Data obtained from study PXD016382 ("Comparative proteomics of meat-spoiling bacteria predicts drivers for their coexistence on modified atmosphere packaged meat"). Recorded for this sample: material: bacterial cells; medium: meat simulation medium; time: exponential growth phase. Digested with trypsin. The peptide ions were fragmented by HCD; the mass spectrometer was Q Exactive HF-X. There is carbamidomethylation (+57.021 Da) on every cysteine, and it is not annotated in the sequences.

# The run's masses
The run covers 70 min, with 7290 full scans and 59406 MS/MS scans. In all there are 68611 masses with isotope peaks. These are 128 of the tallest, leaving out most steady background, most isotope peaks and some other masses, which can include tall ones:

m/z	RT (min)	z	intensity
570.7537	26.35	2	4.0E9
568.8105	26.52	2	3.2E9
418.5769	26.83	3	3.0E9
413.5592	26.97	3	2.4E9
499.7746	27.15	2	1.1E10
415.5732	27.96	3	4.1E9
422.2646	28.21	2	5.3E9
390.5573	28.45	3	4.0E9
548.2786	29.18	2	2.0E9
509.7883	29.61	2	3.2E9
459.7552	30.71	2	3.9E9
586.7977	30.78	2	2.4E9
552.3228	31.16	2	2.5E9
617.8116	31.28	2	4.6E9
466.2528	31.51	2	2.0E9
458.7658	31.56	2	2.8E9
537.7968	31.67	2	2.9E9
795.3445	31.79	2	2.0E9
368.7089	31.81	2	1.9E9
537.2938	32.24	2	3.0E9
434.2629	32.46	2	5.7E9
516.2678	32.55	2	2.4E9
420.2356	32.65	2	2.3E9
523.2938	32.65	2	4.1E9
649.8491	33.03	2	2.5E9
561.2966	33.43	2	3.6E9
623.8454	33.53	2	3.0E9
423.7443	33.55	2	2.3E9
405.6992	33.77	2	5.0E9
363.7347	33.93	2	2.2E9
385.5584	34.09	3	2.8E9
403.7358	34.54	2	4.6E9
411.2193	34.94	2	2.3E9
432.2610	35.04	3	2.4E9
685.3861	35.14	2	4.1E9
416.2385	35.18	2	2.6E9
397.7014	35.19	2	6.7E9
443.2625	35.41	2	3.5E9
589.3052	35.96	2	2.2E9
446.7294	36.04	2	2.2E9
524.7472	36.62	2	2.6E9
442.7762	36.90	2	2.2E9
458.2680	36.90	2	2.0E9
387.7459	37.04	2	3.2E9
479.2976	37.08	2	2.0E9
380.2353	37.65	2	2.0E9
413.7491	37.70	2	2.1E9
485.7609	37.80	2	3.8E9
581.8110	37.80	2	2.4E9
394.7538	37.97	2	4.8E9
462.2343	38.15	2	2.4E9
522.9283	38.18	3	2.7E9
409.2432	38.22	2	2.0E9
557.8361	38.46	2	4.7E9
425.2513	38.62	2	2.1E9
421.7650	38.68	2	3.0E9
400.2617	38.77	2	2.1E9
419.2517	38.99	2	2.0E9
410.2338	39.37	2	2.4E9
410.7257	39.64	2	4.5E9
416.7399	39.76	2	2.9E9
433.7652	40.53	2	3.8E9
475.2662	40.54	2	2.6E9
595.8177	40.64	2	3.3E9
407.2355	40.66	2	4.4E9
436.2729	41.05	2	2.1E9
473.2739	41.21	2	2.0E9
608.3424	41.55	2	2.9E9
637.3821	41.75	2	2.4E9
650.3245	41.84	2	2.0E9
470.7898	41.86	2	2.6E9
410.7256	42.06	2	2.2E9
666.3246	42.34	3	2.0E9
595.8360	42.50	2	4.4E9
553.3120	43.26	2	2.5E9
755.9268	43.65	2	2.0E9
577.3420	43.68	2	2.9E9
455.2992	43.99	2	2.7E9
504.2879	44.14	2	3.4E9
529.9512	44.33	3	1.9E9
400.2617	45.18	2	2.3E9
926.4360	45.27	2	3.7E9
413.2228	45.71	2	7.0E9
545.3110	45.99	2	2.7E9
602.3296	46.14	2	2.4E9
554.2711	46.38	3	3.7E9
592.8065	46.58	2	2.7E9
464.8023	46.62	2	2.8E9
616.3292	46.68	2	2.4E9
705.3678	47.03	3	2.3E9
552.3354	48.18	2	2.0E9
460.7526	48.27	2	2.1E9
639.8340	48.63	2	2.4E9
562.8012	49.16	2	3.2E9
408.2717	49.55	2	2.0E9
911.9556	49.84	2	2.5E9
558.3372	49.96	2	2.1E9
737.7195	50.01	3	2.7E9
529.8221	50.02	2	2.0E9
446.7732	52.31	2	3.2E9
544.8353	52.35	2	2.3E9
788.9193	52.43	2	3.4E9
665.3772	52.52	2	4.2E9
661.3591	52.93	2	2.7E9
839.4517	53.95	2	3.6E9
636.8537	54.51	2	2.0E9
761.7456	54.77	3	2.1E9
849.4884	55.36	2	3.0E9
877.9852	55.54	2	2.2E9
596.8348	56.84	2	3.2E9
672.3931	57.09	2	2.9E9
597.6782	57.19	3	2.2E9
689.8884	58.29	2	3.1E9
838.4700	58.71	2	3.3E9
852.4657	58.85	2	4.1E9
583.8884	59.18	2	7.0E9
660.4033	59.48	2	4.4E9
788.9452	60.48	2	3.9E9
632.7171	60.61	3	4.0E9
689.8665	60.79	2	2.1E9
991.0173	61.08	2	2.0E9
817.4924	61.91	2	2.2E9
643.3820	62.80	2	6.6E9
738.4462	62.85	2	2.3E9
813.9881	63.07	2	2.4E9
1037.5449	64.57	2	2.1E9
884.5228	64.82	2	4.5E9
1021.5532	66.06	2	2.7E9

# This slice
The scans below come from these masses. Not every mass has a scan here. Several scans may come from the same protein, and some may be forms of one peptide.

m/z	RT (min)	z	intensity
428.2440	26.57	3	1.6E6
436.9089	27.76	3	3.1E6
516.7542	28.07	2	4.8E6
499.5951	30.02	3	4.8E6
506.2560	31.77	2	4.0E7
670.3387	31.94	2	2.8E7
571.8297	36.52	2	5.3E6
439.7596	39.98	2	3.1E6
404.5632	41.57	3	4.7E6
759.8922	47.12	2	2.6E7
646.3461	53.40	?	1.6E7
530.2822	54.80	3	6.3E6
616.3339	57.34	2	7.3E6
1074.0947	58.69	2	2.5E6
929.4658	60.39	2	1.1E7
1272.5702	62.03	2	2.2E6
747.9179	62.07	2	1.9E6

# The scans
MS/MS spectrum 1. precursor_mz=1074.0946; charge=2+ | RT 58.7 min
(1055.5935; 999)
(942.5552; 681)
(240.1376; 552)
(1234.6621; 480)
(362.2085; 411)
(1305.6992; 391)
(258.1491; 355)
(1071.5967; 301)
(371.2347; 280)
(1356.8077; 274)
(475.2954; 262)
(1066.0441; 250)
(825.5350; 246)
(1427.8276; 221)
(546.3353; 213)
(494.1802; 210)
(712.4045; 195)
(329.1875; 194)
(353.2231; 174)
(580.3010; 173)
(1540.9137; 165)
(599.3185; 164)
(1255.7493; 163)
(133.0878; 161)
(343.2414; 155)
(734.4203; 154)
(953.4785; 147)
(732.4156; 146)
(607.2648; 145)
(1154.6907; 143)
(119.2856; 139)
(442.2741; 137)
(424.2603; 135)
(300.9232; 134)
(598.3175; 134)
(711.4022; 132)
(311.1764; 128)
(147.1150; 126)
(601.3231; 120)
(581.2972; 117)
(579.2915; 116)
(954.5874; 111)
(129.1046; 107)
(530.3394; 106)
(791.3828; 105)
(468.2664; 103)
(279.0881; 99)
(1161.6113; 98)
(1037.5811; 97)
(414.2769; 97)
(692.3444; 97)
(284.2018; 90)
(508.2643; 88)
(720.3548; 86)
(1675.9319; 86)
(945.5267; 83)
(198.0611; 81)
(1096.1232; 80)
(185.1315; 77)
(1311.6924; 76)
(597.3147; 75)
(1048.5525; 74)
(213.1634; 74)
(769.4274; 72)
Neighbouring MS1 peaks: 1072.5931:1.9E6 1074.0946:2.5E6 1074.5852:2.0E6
Matched peaks:
ion	m/z
y1-18	129.1046
y1	147.1150
b2	279.0881
y4-17	442.2741
b4	494.1802
y5	530.3394
b5	607.2648
b6	720.3548
b7	791.3828
y8	825.5350
y9	954.5874
y11	1154.6907
y12	1255.7493
y13	1356.8077
y14	1427.8276
y15	1540.9137
Proposed peptides:
1) MM(+15.99)SQILATTSLEPVVAQAIK [75%]
2) M(+15.99)MSQILATTSLEPVVAQAIK [25%]
Protein: Protein-tyrosine-phosphatase (CNY62_08335, A0A291KH28)

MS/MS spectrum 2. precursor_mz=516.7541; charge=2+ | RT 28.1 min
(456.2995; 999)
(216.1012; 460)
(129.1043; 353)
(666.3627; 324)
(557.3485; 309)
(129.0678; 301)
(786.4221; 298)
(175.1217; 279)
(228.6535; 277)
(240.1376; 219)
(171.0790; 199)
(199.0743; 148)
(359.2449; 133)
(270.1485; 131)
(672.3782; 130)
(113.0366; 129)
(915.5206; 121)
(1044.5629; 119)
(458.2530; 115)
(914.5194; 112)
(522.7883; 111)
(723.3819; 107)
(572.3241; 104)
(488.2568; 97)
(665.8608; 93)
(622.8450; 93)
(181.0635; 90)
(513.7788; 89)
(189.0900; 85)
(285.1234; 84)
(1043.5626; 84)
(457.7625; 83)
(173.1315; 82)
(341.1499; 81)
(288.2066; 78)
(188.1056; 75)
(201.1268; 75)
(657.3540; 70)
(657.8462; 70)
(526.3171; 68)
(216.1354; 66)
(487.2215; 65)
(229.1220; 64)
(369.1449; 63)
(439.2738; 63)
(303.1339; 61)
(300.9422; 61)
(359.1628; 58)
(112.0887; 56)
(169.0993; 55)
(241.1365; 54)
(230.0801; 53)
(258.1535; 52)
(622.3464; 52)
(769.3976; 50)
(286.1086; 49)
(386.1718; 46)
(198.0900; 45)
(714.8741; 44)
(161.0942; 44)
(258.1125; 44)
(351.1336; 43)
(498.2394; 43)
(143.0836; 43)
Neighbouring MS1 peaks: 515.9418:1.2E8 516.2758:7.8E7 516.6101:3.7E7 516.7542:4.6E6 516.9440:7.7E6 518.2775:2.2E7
Matched peaks:
ion	m/z
y1	175.1217
b2	230.0801
y2	288.2066
y4	526.3171
Proposed peptides:
1) DNNYTHIR [90%]
Protein: DNA phosphorothioation-dependent restriction protein DptG (dptG, A0A1D2LJZ5)

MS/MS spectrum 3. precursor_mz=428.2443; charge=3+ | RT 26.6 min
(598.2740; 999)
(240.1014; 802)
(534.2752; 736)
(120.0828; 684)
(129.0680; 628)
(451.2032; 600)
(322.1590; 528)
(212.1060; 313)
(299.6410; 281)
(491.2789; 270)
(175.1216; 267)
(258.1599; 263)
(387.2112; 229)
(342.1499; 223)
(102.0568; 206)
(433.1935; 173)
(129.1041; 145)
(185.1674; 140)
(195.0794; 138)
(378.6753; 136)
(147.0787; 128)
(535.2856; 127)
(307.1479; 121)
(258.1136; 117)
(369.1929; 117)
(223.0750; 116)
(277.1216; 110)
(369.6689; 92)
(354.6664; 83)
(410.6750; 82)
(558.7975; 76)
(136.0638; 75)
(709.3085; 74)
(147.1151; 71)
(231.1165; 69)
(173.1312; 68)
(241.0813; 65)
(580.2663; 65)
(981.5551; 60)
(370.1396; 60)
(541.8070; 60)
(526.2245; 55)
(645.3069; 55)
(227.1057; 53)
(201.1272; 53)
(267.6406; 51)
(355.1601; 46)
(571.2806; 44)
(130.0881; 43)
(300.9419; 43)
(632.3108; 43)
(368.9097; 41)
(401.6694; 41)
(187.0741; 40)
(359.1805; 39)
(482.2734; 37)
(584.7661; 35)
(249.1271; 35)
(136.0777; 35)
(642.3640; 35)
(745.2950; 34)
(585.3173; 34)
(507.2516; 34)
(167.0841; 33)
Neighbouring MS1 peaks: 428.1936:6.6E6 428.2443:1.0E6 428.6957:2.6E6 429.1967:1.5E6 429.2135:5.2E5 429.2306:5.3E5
Matched peaks:
ion	m/z
E immonium	102.0568
y1-18	129.1041
y1-17	130.0881
y1	147.1151
a2	173.1312
b2	201.1272
y8-18^2	482.2734
y8^2	491.2789
y9^2	541.8070
y10^2	585.3173
y5	642.3640
y8	981.5551
Proposed peptides:
1) LSTPEIHKTEK [90%]
Protein: DNA phosphorothioation-dependent restriction protein DptG (dptG, A0A1D2LJZ5)

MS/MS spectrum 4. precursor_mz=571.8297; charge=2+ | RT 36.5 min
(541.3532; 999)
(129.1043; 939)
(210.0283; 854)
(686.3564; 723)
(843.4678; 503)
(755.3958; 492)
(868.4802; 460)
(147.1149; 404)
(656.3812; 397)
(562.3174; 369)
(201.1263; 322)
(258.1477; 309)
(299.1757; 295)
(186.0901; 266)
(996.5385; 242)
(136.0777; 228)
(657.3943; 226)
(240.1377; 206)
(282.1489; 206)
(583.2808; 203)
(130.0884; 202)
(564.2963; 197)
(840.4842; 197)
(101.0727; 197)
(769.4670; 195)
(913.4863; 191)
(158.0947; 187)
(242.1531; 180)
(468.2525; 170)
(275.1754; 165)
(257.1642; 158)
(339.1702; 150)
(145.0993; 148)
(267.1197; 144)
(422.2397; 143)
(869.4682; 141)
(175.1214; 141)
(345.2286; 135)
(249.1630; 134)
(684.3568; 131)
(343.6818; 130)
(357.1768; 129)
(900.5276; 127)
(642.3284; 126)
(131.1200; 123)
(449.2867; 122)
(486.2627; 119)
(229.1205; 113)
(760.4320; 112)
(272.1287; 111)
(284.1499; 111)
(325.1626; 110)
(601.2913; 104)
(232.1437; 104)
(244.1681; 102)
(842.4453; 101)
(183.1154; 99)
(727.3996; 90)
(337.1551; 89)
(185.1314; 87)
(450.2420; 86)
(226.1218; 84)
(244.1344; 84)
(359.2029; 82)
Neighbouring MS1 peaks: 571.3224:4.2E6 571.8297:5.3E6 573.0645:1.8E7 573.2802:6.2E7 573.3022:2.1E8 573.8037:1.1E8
Matched peaks:
ion	m/z
y1-17	158.0947
y1	175.1214
y2	232.1437
y3	345.2286
y8^2	449.2867
b4-18	468.2525
b4	486.2627
y5	541.3532
prec-18^2	562.3174
b5-18	583.2808
b5	601.2913
y6	656.3812
y7	769.4670
Proposed peptides:
1) EDKLDPVIGR via the M+1 peak [90%]
Protein: ATP-dependent Clp protease ATP-binding subunit (CNY62_06330, A0A1D2KCM1)

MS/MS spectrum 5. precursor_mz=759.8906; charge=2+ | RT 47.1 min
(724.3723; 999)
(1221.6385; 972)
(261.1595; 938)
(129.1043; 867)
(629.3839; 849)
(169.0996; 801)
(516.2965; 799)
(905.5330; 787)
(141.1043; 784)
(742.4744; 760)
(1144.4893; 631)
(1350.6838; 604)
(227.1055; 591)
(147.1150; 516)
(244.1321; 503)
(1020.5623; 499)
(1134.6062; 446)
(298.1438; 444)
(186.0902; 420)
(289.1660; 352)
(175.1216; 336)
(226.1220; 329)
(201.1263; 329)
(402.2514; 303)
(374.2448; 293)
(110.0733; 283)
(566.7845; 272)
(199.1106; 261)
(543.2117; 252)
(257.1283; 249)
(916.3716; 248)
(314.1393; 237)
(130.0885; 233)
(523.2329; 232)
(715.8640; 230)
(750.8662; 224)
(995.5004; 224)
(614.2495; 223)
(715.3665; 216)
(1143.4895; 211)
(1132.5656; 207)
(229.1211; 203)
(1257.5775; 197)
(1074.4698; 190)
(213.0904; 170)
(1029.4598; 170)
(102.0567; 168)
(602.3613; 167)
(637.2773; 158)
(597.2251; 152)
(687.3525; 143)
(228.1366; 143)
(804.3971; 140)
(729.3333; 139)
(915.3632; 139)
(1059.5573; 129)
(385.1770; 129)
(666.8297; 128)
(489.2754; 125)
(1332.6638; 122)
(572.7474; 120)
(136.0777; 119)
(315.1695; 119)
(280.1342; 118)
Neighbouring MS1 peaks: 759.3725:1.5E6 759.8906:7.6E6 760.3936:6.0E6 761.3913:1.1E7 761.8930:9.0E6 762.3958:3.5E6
Matched peaks:
ion	m/z
E immonium	102.0567
Y immonium	136.0777
a2	141.1043
b2	169.0996
y1	175.1216
internal PE-28	199.1106
internal PE	227.1055
internal LN	228.1366
b3-18	280.1342
y2	289.1660
b3	298.1438
internal PES	314.1393
b4	385.1770
y3	402.2514
y4	516.2965
internal PESND	543.2117
b6-17	597.2251
b6	614.2495
y5	629.3839
y12-18^2	715.3665
y12-17^2	715.8640
y12^2	724.3723
y6	742.4744
y7	905.5330
y8	1020.5623
y9	1134.6062
y10	1221.6385
y11-18	1332.6638
y11	1350.6838
Proposed peptides:
1) APESNDYLLNINR [99%]
Protein: Protein-tyrosine-phosphatase (CNY62_08335, A0A291KH28)

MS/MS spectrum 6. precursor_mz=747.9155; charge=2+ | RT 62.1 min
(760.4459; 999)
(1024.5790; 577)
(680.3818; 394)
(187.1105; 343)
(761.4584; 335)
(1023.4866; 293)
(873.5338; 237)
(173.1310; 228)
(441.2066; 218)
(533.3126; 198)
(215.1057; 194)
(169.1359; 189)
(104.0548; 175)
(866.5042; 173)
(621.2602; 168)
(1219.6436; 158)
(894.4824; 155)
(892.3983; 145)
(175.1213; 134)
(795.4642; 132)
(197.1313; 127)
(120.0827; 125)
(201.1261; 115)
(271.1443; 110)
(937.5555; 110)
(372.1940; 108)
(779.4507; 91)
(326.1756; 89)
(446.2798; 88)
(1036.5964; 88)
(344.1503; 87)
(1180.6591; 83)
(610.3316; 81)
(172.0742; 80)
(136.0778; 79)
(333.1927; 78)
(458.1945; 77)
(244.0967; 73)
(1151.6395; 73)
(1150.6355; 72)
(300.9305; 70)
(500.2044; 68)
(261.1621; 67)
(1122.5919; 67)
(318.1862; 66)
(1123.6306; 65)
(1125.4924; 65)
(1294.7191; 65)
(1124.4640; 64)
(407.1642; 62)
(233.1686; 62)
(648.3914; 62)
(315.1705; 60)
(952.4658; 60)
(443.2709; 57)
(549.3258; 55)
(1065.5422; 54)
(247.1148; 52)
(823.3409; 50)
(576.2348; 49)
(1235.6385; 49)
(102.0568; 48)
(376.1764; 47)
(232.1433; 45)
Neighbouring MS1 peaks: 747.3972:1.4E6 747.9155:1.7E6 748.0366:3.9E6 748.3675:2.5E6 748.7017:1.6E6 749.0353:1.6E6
Matched peaks:
ion	m/z
F immonium	120.0827
a2	173.1310
y1	175.1213
b2	201.1261
b3	315.1705
b4	372.1940
y4	549.3258
y5	648.3914
y6	795.4642
y7	866.5042
y8	937.5555
y9	1024.5790
y10	1123.6306
y11	1180.6591
y12	1294.7191
Proposed peptides:
1) SINGVSAAFVNIFR [90%]
Protein: ABC transporter permease (CNY62_08210, A0A1D2LEM2)
Likely co-fragmented peptide: DVENYIPFEVLR [z=2] - b2 215.1057, b3 344.1503, b4 458.1945, b5 621.2602, y6 760.4459, y7 873.5338, y8 1036.5964, y9 1150.6355

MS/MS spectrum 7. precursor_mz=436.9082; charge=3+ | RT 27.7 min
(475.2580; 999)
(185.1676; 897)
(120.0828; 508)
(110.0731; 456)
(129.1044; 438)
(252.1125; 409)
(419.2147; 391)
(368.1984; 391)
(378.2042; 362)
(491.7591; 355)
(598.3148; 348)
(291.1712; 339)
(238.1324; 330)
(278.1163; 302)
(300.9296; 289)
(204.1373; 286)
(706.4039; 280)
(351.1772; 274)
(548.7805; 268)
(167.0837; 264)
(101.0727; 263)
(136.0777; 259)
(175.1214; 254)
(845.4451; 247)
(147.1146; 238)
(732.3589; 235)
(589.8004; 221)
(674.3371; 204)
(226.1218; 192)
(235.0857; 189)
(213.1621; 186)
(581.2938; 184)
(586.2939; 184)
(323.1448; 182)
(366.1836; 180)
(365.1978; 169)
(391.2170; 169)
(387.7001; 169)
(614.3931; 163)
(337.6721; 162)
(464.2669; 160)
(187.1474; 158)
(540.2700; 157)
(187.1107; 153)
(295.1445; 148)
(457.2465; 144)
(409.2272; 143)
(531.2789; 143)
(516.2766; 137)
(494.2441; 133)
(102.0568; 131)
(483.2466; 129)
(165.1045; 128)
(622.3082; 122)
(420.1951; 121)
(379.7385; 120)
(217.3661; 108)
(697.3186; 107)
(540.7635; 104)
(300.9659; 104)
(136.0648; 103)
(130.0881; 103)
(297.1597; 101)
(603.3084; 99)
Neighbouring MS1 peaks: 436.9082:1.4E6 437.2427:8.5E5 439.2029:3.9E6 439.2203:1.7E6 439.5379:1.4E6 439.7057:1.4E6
Matched peaks:
ion	m/z
Q immonium	101.0727
E immonium	102.0568
H immonium	110.0731
y1-18	129.1044
y1-17	130.0881
y1	147.1146
a2	185.1676
y2-17	187.1107
y2	204.1373
b2	213.1621
internal QP	226.1218
y5^2	238.1324
internal NH	252.1125
y3	291.1712
internal NHL	365.1978
y4	378.2042
y5-18	457.2465
b4	464.2669
y5	475.2580
y9-17^2	483.2466
y9^2	491.7591
internal NHLE	494.2441
y10-17^2	540.2700
y10^2	548.7805
y6-17	586.2939
y11-17^2	589.8004
y11^2	598.3148
b6	706.4039
y7	732.3589
y8	845.4451
Proposed peptides:
1) LVNHLEQPSSGK [99%]
Protein: Metal ABC transporter ATP-binding protein (CNY62_08075, A0A1D2LXK7)

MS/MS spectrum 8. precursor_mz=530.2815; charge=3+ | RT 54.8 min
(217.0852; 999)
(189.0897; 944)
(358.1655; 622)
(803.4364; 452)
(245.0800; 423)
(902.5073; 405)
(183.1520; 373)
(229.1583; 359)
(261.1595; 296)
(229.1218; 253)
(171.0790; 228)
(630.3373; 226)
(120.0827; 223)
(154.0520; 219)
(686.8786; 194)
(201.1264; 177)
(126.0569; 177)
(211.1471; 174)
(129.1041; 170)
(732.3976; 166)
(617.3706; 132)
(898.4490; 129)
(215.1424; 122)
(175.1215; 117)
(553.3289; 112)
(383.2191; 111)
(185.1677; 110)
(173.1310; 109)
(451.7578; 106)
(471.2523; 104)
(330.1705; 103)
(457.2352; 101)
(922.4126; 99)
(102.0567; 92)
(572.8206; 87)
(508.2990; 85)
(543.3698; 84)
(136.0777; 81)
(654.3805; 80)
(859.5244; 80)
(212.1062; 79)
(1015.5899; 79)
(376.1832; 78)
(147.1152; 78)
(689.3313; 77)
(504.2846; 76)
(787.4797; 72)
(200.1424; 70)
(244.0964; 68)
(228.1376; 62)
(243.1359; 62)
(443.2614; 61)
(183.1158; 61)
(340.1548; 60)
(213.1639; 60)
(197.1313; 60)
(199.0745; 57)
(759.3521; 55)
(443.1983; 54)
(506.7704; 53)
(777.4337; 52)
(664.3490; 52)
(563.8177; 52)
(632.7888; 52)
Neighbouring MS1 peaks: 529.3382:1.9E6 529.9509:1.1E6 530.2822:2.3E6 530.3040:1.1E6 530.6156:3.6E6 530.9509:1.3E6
Matched peaks:
ion	m/z
E immonium	102.0567
y1-18	129.1041
y1	147.1152
internal IV-28	185.1677
a2	189.0897
b2-18	199.0745
internal ID-28	201.1264
internal IV	213.1639
internal EI-28	215.1424
b2	217.0852
internal ID	229.1218
internal EI	243.1359
internal DE	245.0800
y2	261.1595
b3	330.1705
internal EID-18	340.1548
internal EID	358.1655
y8^2	451.7578
internal DEIV	457.2352
internal IDEI	471.2523
y4	504.2846
y9^2	508.2990
y10-18^2	563.8177
y10^2	572.8206
y5	617.3706
y11^2	630.3373
y12^2	686.8786
y6	732.3976
y7	803.4364
y8	902.5073
y9	1015.5899
Proposed peptides:
1) SEIDEIVADLKDNK [99%]
Protein: DNA phosphorothioation-dependent restriction protein DptG (dptG, A0A1D2LJZ5)

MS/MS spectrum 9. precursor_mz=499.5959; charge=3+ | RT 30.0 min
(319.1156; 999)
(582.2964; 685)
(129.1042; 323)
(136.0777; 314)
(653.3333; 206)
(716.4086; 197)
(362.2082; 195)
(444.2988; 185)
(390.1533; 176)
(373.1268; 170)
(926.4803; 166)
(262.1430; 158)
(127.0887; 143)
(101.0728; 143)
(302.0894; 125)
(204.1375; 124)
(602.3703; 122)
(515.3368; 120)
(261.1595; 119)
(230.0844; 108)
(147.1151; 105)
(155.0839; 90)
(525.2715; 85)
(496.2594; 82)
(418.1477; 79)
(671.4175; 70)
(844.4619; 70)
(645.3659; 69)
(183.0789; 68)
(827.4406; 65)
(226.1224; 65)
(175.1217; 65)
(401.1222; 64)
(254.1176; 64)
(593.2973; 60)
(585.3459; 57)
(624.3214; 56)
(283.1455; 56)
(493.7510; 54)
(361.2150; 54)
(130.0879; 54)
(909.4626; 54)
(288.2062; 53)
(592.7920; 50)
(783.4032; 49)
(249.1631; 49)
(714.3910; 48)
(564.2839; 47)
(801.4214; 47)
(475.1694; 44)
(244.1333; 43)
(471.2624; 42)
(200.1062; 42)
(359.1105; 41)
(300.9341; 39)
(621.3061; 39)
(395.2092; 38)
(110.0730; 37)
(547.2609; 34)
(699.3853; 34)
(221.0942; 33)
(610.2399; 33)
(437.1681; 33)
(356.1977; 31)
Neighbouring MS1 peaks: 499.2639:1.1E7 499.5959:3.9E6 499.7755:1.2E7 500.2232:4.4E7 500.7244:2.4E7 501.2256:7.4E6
Matched peaks:
ion	m/z
Q immonium	101.0728
b2-17^2	127.0887
Y immonium	136.0777
y1	175.1217
y3	395.2092
y4	496.2594
b5	585.3459
y5	624.3214
b6	714.3910
b7-18	783.4032
b7	801.4214
Proposed peptides:
1) RLVTDESAQTGYR via the M+1 peak [90%]
Protein: Protein-tyrosine-phosphatase (CNY62_08335, A0A291KH28)

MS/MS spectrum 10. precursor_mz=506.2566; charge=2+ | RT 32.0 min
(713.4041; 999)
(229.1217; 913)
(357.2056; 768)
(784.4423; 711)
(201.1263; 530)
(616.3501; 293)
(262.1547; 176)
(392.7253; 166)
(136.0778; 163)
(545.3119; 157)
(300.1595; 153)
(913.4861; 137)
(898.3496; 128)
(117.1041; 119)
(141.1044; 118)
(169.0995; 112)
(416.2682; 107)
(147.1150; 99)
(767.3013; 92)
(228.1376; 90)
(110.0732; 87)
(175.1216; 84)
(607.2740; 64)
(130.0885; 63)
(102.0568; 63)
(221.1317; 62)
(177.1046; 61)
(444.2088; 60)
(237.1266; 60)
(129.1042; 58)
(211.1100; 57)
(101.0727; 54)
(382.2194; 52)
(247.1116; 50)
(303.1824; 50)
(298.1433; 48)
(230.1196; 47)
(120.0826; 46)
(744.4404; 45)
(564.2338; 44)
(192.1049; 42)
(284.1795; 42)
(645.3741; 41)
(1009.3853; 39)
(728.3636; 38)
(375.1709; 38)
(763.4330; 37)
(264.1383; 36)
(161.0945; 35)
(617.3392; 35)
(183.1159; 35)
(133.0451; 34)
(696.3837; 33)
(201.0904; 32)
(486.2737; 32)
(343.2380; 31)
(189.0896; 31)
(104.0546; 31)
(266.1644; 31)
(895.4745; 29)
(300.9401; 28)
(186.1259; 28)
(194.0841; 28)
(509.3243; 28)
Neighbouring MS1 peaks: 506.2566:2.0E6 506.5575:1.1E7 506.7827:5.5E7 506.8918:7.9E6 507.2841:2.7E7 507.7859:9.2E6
Matched peaks: no ion series assigned
Proposed peptides: not identified

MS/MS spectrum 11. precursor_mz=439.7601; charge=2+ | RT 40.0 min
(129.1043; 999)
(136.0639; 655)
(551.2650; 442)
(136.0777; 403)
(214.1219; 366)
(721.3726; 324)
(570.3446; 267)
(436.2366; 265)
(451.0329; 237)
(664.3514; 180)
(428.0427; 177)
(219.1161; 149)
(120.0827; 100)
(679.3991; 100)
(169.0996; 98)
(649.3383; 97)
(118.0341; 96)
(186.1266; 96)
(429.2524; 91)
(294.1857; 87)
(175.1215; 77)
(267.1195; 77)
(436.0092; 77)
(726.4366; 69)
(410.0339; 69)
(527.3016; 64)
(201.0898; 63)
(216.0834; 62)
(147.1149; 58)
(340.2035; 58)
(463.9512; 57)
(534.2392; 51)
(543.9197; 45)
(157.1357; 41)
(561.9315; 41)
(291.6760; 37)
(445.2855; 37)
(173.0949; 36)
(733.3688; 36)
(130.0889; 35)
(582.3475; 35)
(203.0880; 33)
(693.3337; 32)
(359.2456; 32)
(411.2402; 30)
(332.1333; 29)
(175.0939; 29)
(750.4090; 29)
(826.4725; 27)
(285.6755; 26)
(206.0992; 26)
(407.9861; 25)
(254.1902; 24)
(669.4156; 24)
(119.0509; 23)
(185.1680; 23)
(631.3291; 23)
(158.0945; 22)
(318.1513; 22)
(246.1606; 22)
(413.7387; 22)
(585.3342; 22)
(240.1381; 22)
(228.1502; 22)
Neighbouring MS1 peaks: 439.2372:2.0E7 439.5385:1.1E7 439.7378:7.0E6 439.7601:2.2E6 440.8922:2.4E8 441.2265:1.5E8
Matched peaks:
ion	m/z
F immonium	120.0827
y1	147.1149
y2	294.1857
b5	585.3342
y6-17	733.3688
y6	750.4090
Proposed peptides:
1) KDIIDFK [90%]
Protein: Protein-tyrosine-phosphatase (CNY62_08335, A0A291KH28)

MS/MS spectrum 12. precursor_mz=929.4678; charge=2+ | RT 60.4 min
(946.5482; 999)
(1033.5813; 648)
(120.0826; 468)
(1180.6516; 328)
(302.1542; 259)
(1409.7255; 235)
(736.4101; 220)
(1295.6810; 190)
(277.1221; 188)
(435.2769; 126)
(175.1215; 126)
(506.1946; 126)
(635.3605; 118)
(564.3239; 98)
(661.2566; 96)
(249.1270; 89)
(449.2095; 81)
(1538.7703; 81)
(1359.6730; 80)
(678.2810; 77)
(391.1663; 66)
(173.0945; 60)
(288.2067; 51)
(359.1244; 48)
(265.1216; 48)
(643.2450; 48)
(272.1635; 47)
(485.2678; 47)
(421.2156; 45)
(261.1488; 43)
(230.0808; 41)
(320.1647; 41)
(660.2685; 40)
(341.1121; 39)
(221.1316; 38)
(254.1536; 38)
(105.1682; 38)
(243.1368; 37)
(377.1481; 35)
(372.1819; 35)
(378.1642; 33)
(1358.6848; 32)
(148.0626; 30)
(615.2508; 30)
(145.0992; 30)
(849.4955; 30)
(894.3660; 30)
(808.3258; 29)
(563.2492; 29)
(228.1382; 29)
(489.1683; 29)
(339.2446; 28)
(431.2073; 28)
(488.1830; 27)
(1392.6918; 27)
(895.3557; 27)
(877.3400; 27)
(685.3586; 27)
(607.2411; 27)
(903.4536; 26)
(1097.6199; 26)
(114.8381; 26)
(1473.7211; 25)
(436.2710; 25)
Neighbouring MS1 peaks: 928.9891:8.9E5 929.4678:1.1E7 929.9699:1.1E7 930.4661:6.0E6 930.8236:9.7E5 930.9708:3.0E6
Matched peaks:
ion	m/z
F immonium	120.0826
a2	145.0992
b2	173.0945
y1	175.1215
internal TF-28	221.1316
internal ND	230.0808
internal TF	249.1270
internal FE	277.1221
y2	288.2067
b3-18	302.1542
b3	320.1647
internal END-18	341.1121
internal END	359.1244
internal NDF	377.1481
internal FEN	391.1663
a4	421.2156
y3	435.2769
b4	449.2095
internal FEND	506.1946
b5	563.2492
y4	564.3239
y5	635.3605
b6-18	660.2685
b6-17	661.2566
b6	678.2810
y6	736.4101
b7-17	808.3258
y7	849.4955
b8-17	895.3557
y8	946.5482
y9	1033.5813
y10	1180.6516
y11	1295.6810
y12-17	1392.6918
y12	1409.7255
y13	1538.7703
Proposed peptides:
1) ATFENDFSPITAEFIR [99%]
Protein: DNA phosphorothioation-dependent restriction protein DptG (dptG, A0A1D2LJZ5)

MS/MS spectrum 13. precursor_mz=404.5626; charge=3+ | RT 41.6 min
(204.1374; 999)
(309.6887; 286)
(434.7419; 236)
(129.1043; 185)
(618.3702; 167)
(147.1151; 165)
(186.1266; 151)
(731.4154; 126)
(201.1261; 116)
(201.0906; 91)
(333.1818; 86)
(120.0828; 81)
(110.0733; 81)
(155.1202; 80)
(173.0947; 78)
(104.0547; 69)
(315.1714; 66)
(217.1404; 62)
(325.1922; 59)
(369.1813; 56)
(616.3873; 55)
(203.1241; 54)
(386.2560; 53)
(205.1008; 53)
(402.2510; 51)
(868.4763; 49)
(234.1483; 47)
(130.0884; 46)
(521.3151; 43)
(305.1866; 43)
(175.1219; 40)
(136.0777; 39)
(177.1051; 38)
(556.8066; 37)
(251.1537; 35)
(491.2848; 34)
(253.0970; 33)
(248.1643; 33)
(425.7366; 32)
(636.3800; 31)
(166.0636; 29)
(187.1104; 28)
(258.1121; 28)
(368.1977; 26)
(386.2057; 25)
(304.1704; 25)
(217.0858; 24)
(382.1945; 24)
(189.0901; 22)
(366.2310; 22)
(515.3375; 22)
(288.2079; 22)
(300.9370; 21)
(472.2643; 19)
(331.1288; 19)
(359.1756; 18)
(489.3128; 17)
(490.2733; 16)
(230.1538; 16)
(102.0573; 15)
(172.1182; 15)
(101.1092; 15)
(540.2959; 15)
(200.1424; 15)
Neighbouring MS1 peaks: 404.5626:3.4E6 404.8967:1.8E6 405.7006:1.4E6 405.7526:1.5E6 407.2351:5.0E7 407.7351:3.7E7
Matched peaks:
ion	m/z
M immonium	104.0547
H immonium	110.0733
y1	175.1219
a2	203.1241
y2	288.2079
y3	402.2510
y7-18^2	425.7366
y7^2	434.7419
y8^2	491.2848
y4	515.3375
y9^2	556.8066
y5	616.3873
y6	731.4154
y7	868.4763
Proposed peptides:
1) VMIHDTLNIR [99%]
Protein: Protein-tyrosine-phosphatase (CNY62_08335, A0A291KH28)

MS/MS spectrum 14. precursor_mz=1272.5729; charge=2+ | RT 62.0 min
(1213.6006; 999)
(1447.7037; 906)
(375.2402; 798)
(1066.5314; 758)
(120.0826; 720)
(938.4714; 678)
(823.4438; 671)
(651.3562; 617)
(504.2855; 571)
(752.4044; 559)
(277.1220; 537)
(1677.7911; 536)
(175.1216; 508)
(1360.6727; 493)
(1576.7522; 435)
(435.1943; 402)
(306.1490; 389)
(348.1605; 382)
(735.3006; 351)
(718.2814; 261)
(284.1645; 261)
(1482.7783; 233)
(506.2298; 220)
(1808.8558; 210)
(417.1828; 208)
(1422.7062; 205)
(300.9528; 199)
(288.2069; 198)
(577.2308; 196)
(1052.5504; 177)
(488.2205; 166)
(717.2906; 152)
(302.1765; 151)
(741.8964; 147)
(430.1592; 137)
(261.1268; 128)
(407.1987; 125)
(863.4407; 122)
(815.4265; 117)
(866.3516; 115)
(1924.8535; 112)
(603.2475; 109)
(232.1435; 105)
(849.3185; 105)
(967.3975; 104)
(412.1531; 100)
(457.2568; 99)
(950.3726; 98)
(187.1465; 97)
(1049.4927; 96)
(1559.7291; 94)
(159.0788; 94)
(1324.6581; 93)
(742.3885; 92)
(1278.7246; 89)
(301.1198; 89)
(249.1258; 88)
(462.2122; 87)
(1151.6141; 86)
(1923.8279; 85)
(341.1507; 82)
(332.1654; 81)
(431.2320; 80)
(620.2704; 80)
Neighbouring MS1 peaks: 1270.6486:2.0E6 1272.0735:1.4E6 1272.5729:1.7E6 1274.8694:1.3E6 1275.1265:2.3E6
Matched peaks: no ion series assigned
Proposed peptides: none found

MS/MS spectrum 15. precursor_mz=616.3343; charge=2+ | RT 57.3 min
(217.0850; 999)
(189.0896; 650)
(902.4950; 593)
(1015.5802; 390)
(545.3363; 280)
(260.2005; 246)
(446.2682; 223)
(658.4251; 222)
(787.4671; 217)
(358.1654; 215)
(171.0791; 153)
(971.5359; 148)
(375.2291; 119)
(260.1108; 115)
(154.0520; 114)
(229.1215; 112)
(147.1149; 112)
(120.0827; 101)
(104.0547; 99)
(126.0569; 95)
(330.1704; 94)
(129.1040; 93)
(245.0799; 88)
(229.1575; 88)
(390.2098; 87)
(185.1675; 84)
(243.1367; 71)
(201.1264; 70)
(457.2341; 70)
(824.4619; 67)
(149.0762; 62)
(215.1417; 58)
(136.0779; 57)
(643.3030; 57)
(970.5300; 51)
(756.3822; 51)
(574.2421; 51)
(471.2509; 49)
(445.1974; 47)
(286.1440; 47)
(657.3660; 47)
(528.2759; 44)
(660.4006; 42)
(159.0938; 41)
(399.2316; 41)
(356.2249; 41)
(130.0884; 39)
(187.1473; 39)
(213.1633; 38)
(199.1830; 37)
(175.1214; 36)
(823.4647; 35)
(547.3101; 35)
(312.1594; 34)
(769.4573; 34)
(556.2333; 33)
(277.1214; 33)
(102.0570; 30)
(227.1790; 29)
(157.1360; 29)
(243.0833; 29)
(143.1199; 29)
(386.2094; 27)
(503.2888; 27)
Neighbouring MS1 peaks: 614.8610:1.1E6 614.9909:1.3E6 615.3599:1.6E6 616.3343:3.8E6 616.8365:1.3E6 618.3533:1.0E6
Compared with scan 8, the neutral mass is about 357.17 Da lighter. The peaks in common include that scan's b2, b3 and y1. Moved by the same mass: scan 8's y5 to 260.2005 (y2 here), y6 to 375.2291 (y3 here), y7 to 446.2682 (y4 here), y8 to 545.3363 (y5 here), y9 to 658.4251 (y6 here).
Matched peaks:
ion	m/z
E immonium	102.0570
y1-18	129.1040
y1-17	130.0884
y1	147.1149
internal IV-28	185.1675
a2	189.0896
internal ID-28	201.1264
internal IV	213.1633
internal EI-28	215.1417
b2	217.0850
internal ID	229.1215
internal EI	243.1367
internal DE	245.0799
y2	260.2005
internal VAD	286.1440
b3-18	312.1594
b3	330.1704
internal EID	358.1654
y3	375.2291
internal IVAD	399.2316
b4	445.1974
y4	446.2682
internal DEIV	457.2341
internal IDEI	471.2509
y5	545.3363
b5-18	556.2333
b5	574.2421
y6	658.4251
y7-18	769.4573
y7	787.4671
y8	902.4950
y9	1015.5802
Proposed peptides:
1) SEIDEIVADLK [99%]
Protein: DNA phosphorothioation-dependent restriction protein DptG (dptG, A0A1D2LJZ5)

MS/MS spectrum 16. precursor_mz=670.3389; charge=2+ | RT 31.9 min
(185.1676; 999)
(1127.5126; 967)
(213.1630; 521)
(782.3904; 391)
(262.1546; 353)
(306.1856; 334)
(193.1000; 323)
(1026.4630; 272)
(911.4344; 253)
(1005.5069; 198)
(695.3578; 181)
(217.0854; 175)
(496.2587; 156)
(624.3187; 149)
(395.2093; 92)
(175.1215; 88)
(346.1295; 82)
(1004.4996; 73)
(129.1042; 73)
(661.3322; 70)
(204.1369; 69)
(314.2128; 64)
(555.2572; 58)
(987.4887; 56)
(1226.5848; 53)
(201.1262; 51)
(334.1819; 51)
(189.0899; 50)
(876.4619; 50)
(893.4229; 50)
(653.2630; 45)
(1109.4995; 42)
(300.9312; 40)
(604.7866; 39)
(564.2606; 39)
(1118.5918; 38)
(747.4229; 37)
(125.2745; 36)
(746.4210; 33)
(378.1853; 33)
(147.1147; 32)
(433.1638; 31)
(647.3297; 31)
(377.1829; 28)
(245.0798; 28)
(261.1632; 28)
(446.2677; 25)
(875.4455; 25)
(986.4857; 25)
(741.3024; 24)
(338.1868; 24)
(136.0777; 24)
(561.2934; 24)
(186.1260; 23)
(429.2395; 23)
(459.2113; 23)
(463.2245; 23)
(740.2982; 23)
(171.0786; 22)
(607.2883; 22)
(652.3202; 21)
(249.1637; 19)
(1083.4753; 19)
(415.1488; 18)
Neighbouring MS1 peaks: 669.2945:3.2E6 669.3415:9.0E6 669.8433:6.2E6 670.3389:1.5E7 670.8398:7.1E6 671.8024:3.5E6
Matched peaks:
ion	m/z
Y immonium	136.0777
y1	175.1215
a2	185.1676
internal TD-28	189.0899
internal VT	201.1262
b2	213.1630
internal TD	217.0854
internal DE	245.0798
b3	314.2128
y2	338.1868
internal TDE	346.1295
y3-17	378.1853
y3	395.2093
b4	429.2395
internal TDES	433.1638
y4	496.2587
y10-18^2	555.2572
y10^2	564.2606
y11-18^2	604.7866
y5-17	607.2883
y5	624.3187
prec-18^2	661.3322
y6	695.3578
y7	782.3904
y8-18	893.4229
y8	911.4344
y9	1026.4630
y10-18	1109.4995
y10	1127.5126
y11	1226.5848
Proposed peptides:
1) LVTDESAQTGYR [99%]
Protein: Protein-tyrosine-phosphatase (CNY62_08335, A0A291KH28)

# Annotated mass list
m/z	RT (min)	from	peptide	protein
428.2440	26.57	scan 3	LSTPEIHKTEK	dptG
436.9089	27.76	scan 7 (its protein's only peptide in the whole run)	LVNHLEQPSSGK	Metal ABC transporter ATP-binding protein (A0A1D2LXK7) (rests on one peptide)
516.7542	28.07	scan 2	DNNYTHIR	dptG
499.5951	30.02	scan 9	RLVTDESAQTGYR via the M+1 peak	Protein-tyrosine-phosphatase (A0A291KH28)
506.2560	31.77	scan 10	unassigned	-
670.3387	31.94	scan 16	LVTDESAQTGYR	Protein-tyrosine-phosphatase (A0A291KH28)
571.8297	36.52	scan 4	EDKLDPVIGR via the M+1 peak	ATP-dependent Clp protease ATP-binding subunit (A0A1D2KCM1)
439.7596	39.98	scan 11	KDIIDFK	Protein-tyrosine-phosphatase (A0A291KH28)
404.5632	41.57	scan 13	VMIHDTLNIR	Protein-tyrosine-phosphatase (A0A291KH28)
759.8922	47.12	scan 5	APESNDYLLNINR	Protein-tyrosine-phosphatase (A0A291KH28)
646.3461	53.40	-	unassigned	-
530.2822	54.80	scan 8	SEIDEIVADLKDNK	dptG
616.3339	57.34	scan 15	SEIDEIVADLK	dptG
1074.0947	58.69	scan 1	MM(+15.99)SQILATTSLEPVVAQAIK (site uncertain)	Protein-tyrosine-phosphatase (A0A291KH28)
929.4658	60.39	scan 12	ATFENDFSPITAEFIR	dptG
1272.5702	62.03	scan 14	unassigned	-
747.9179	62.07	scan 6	SINGVSAAFVNIFR	ABC transporter permease (A0A1D2LEM2)

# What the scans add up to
- Scans 1, 5, 9, 11, 13 and 16: 6 peptides of Protein-tyrosine-phosphatase (CNY62_08335, A0A291KH28). These scans cover residues 56-65, 114-139, 200-219 and 256-262 of its 267 residues.
- Scans 2, 3, 8, 12 and 15: 5 peptides of DNA phosphorothioation-dependent restriction protein DptG (dptG, A0A1D2LJZ5). These scans cover residues 14-21, 35-50, 55-65 and 136-149 of its 466 residues.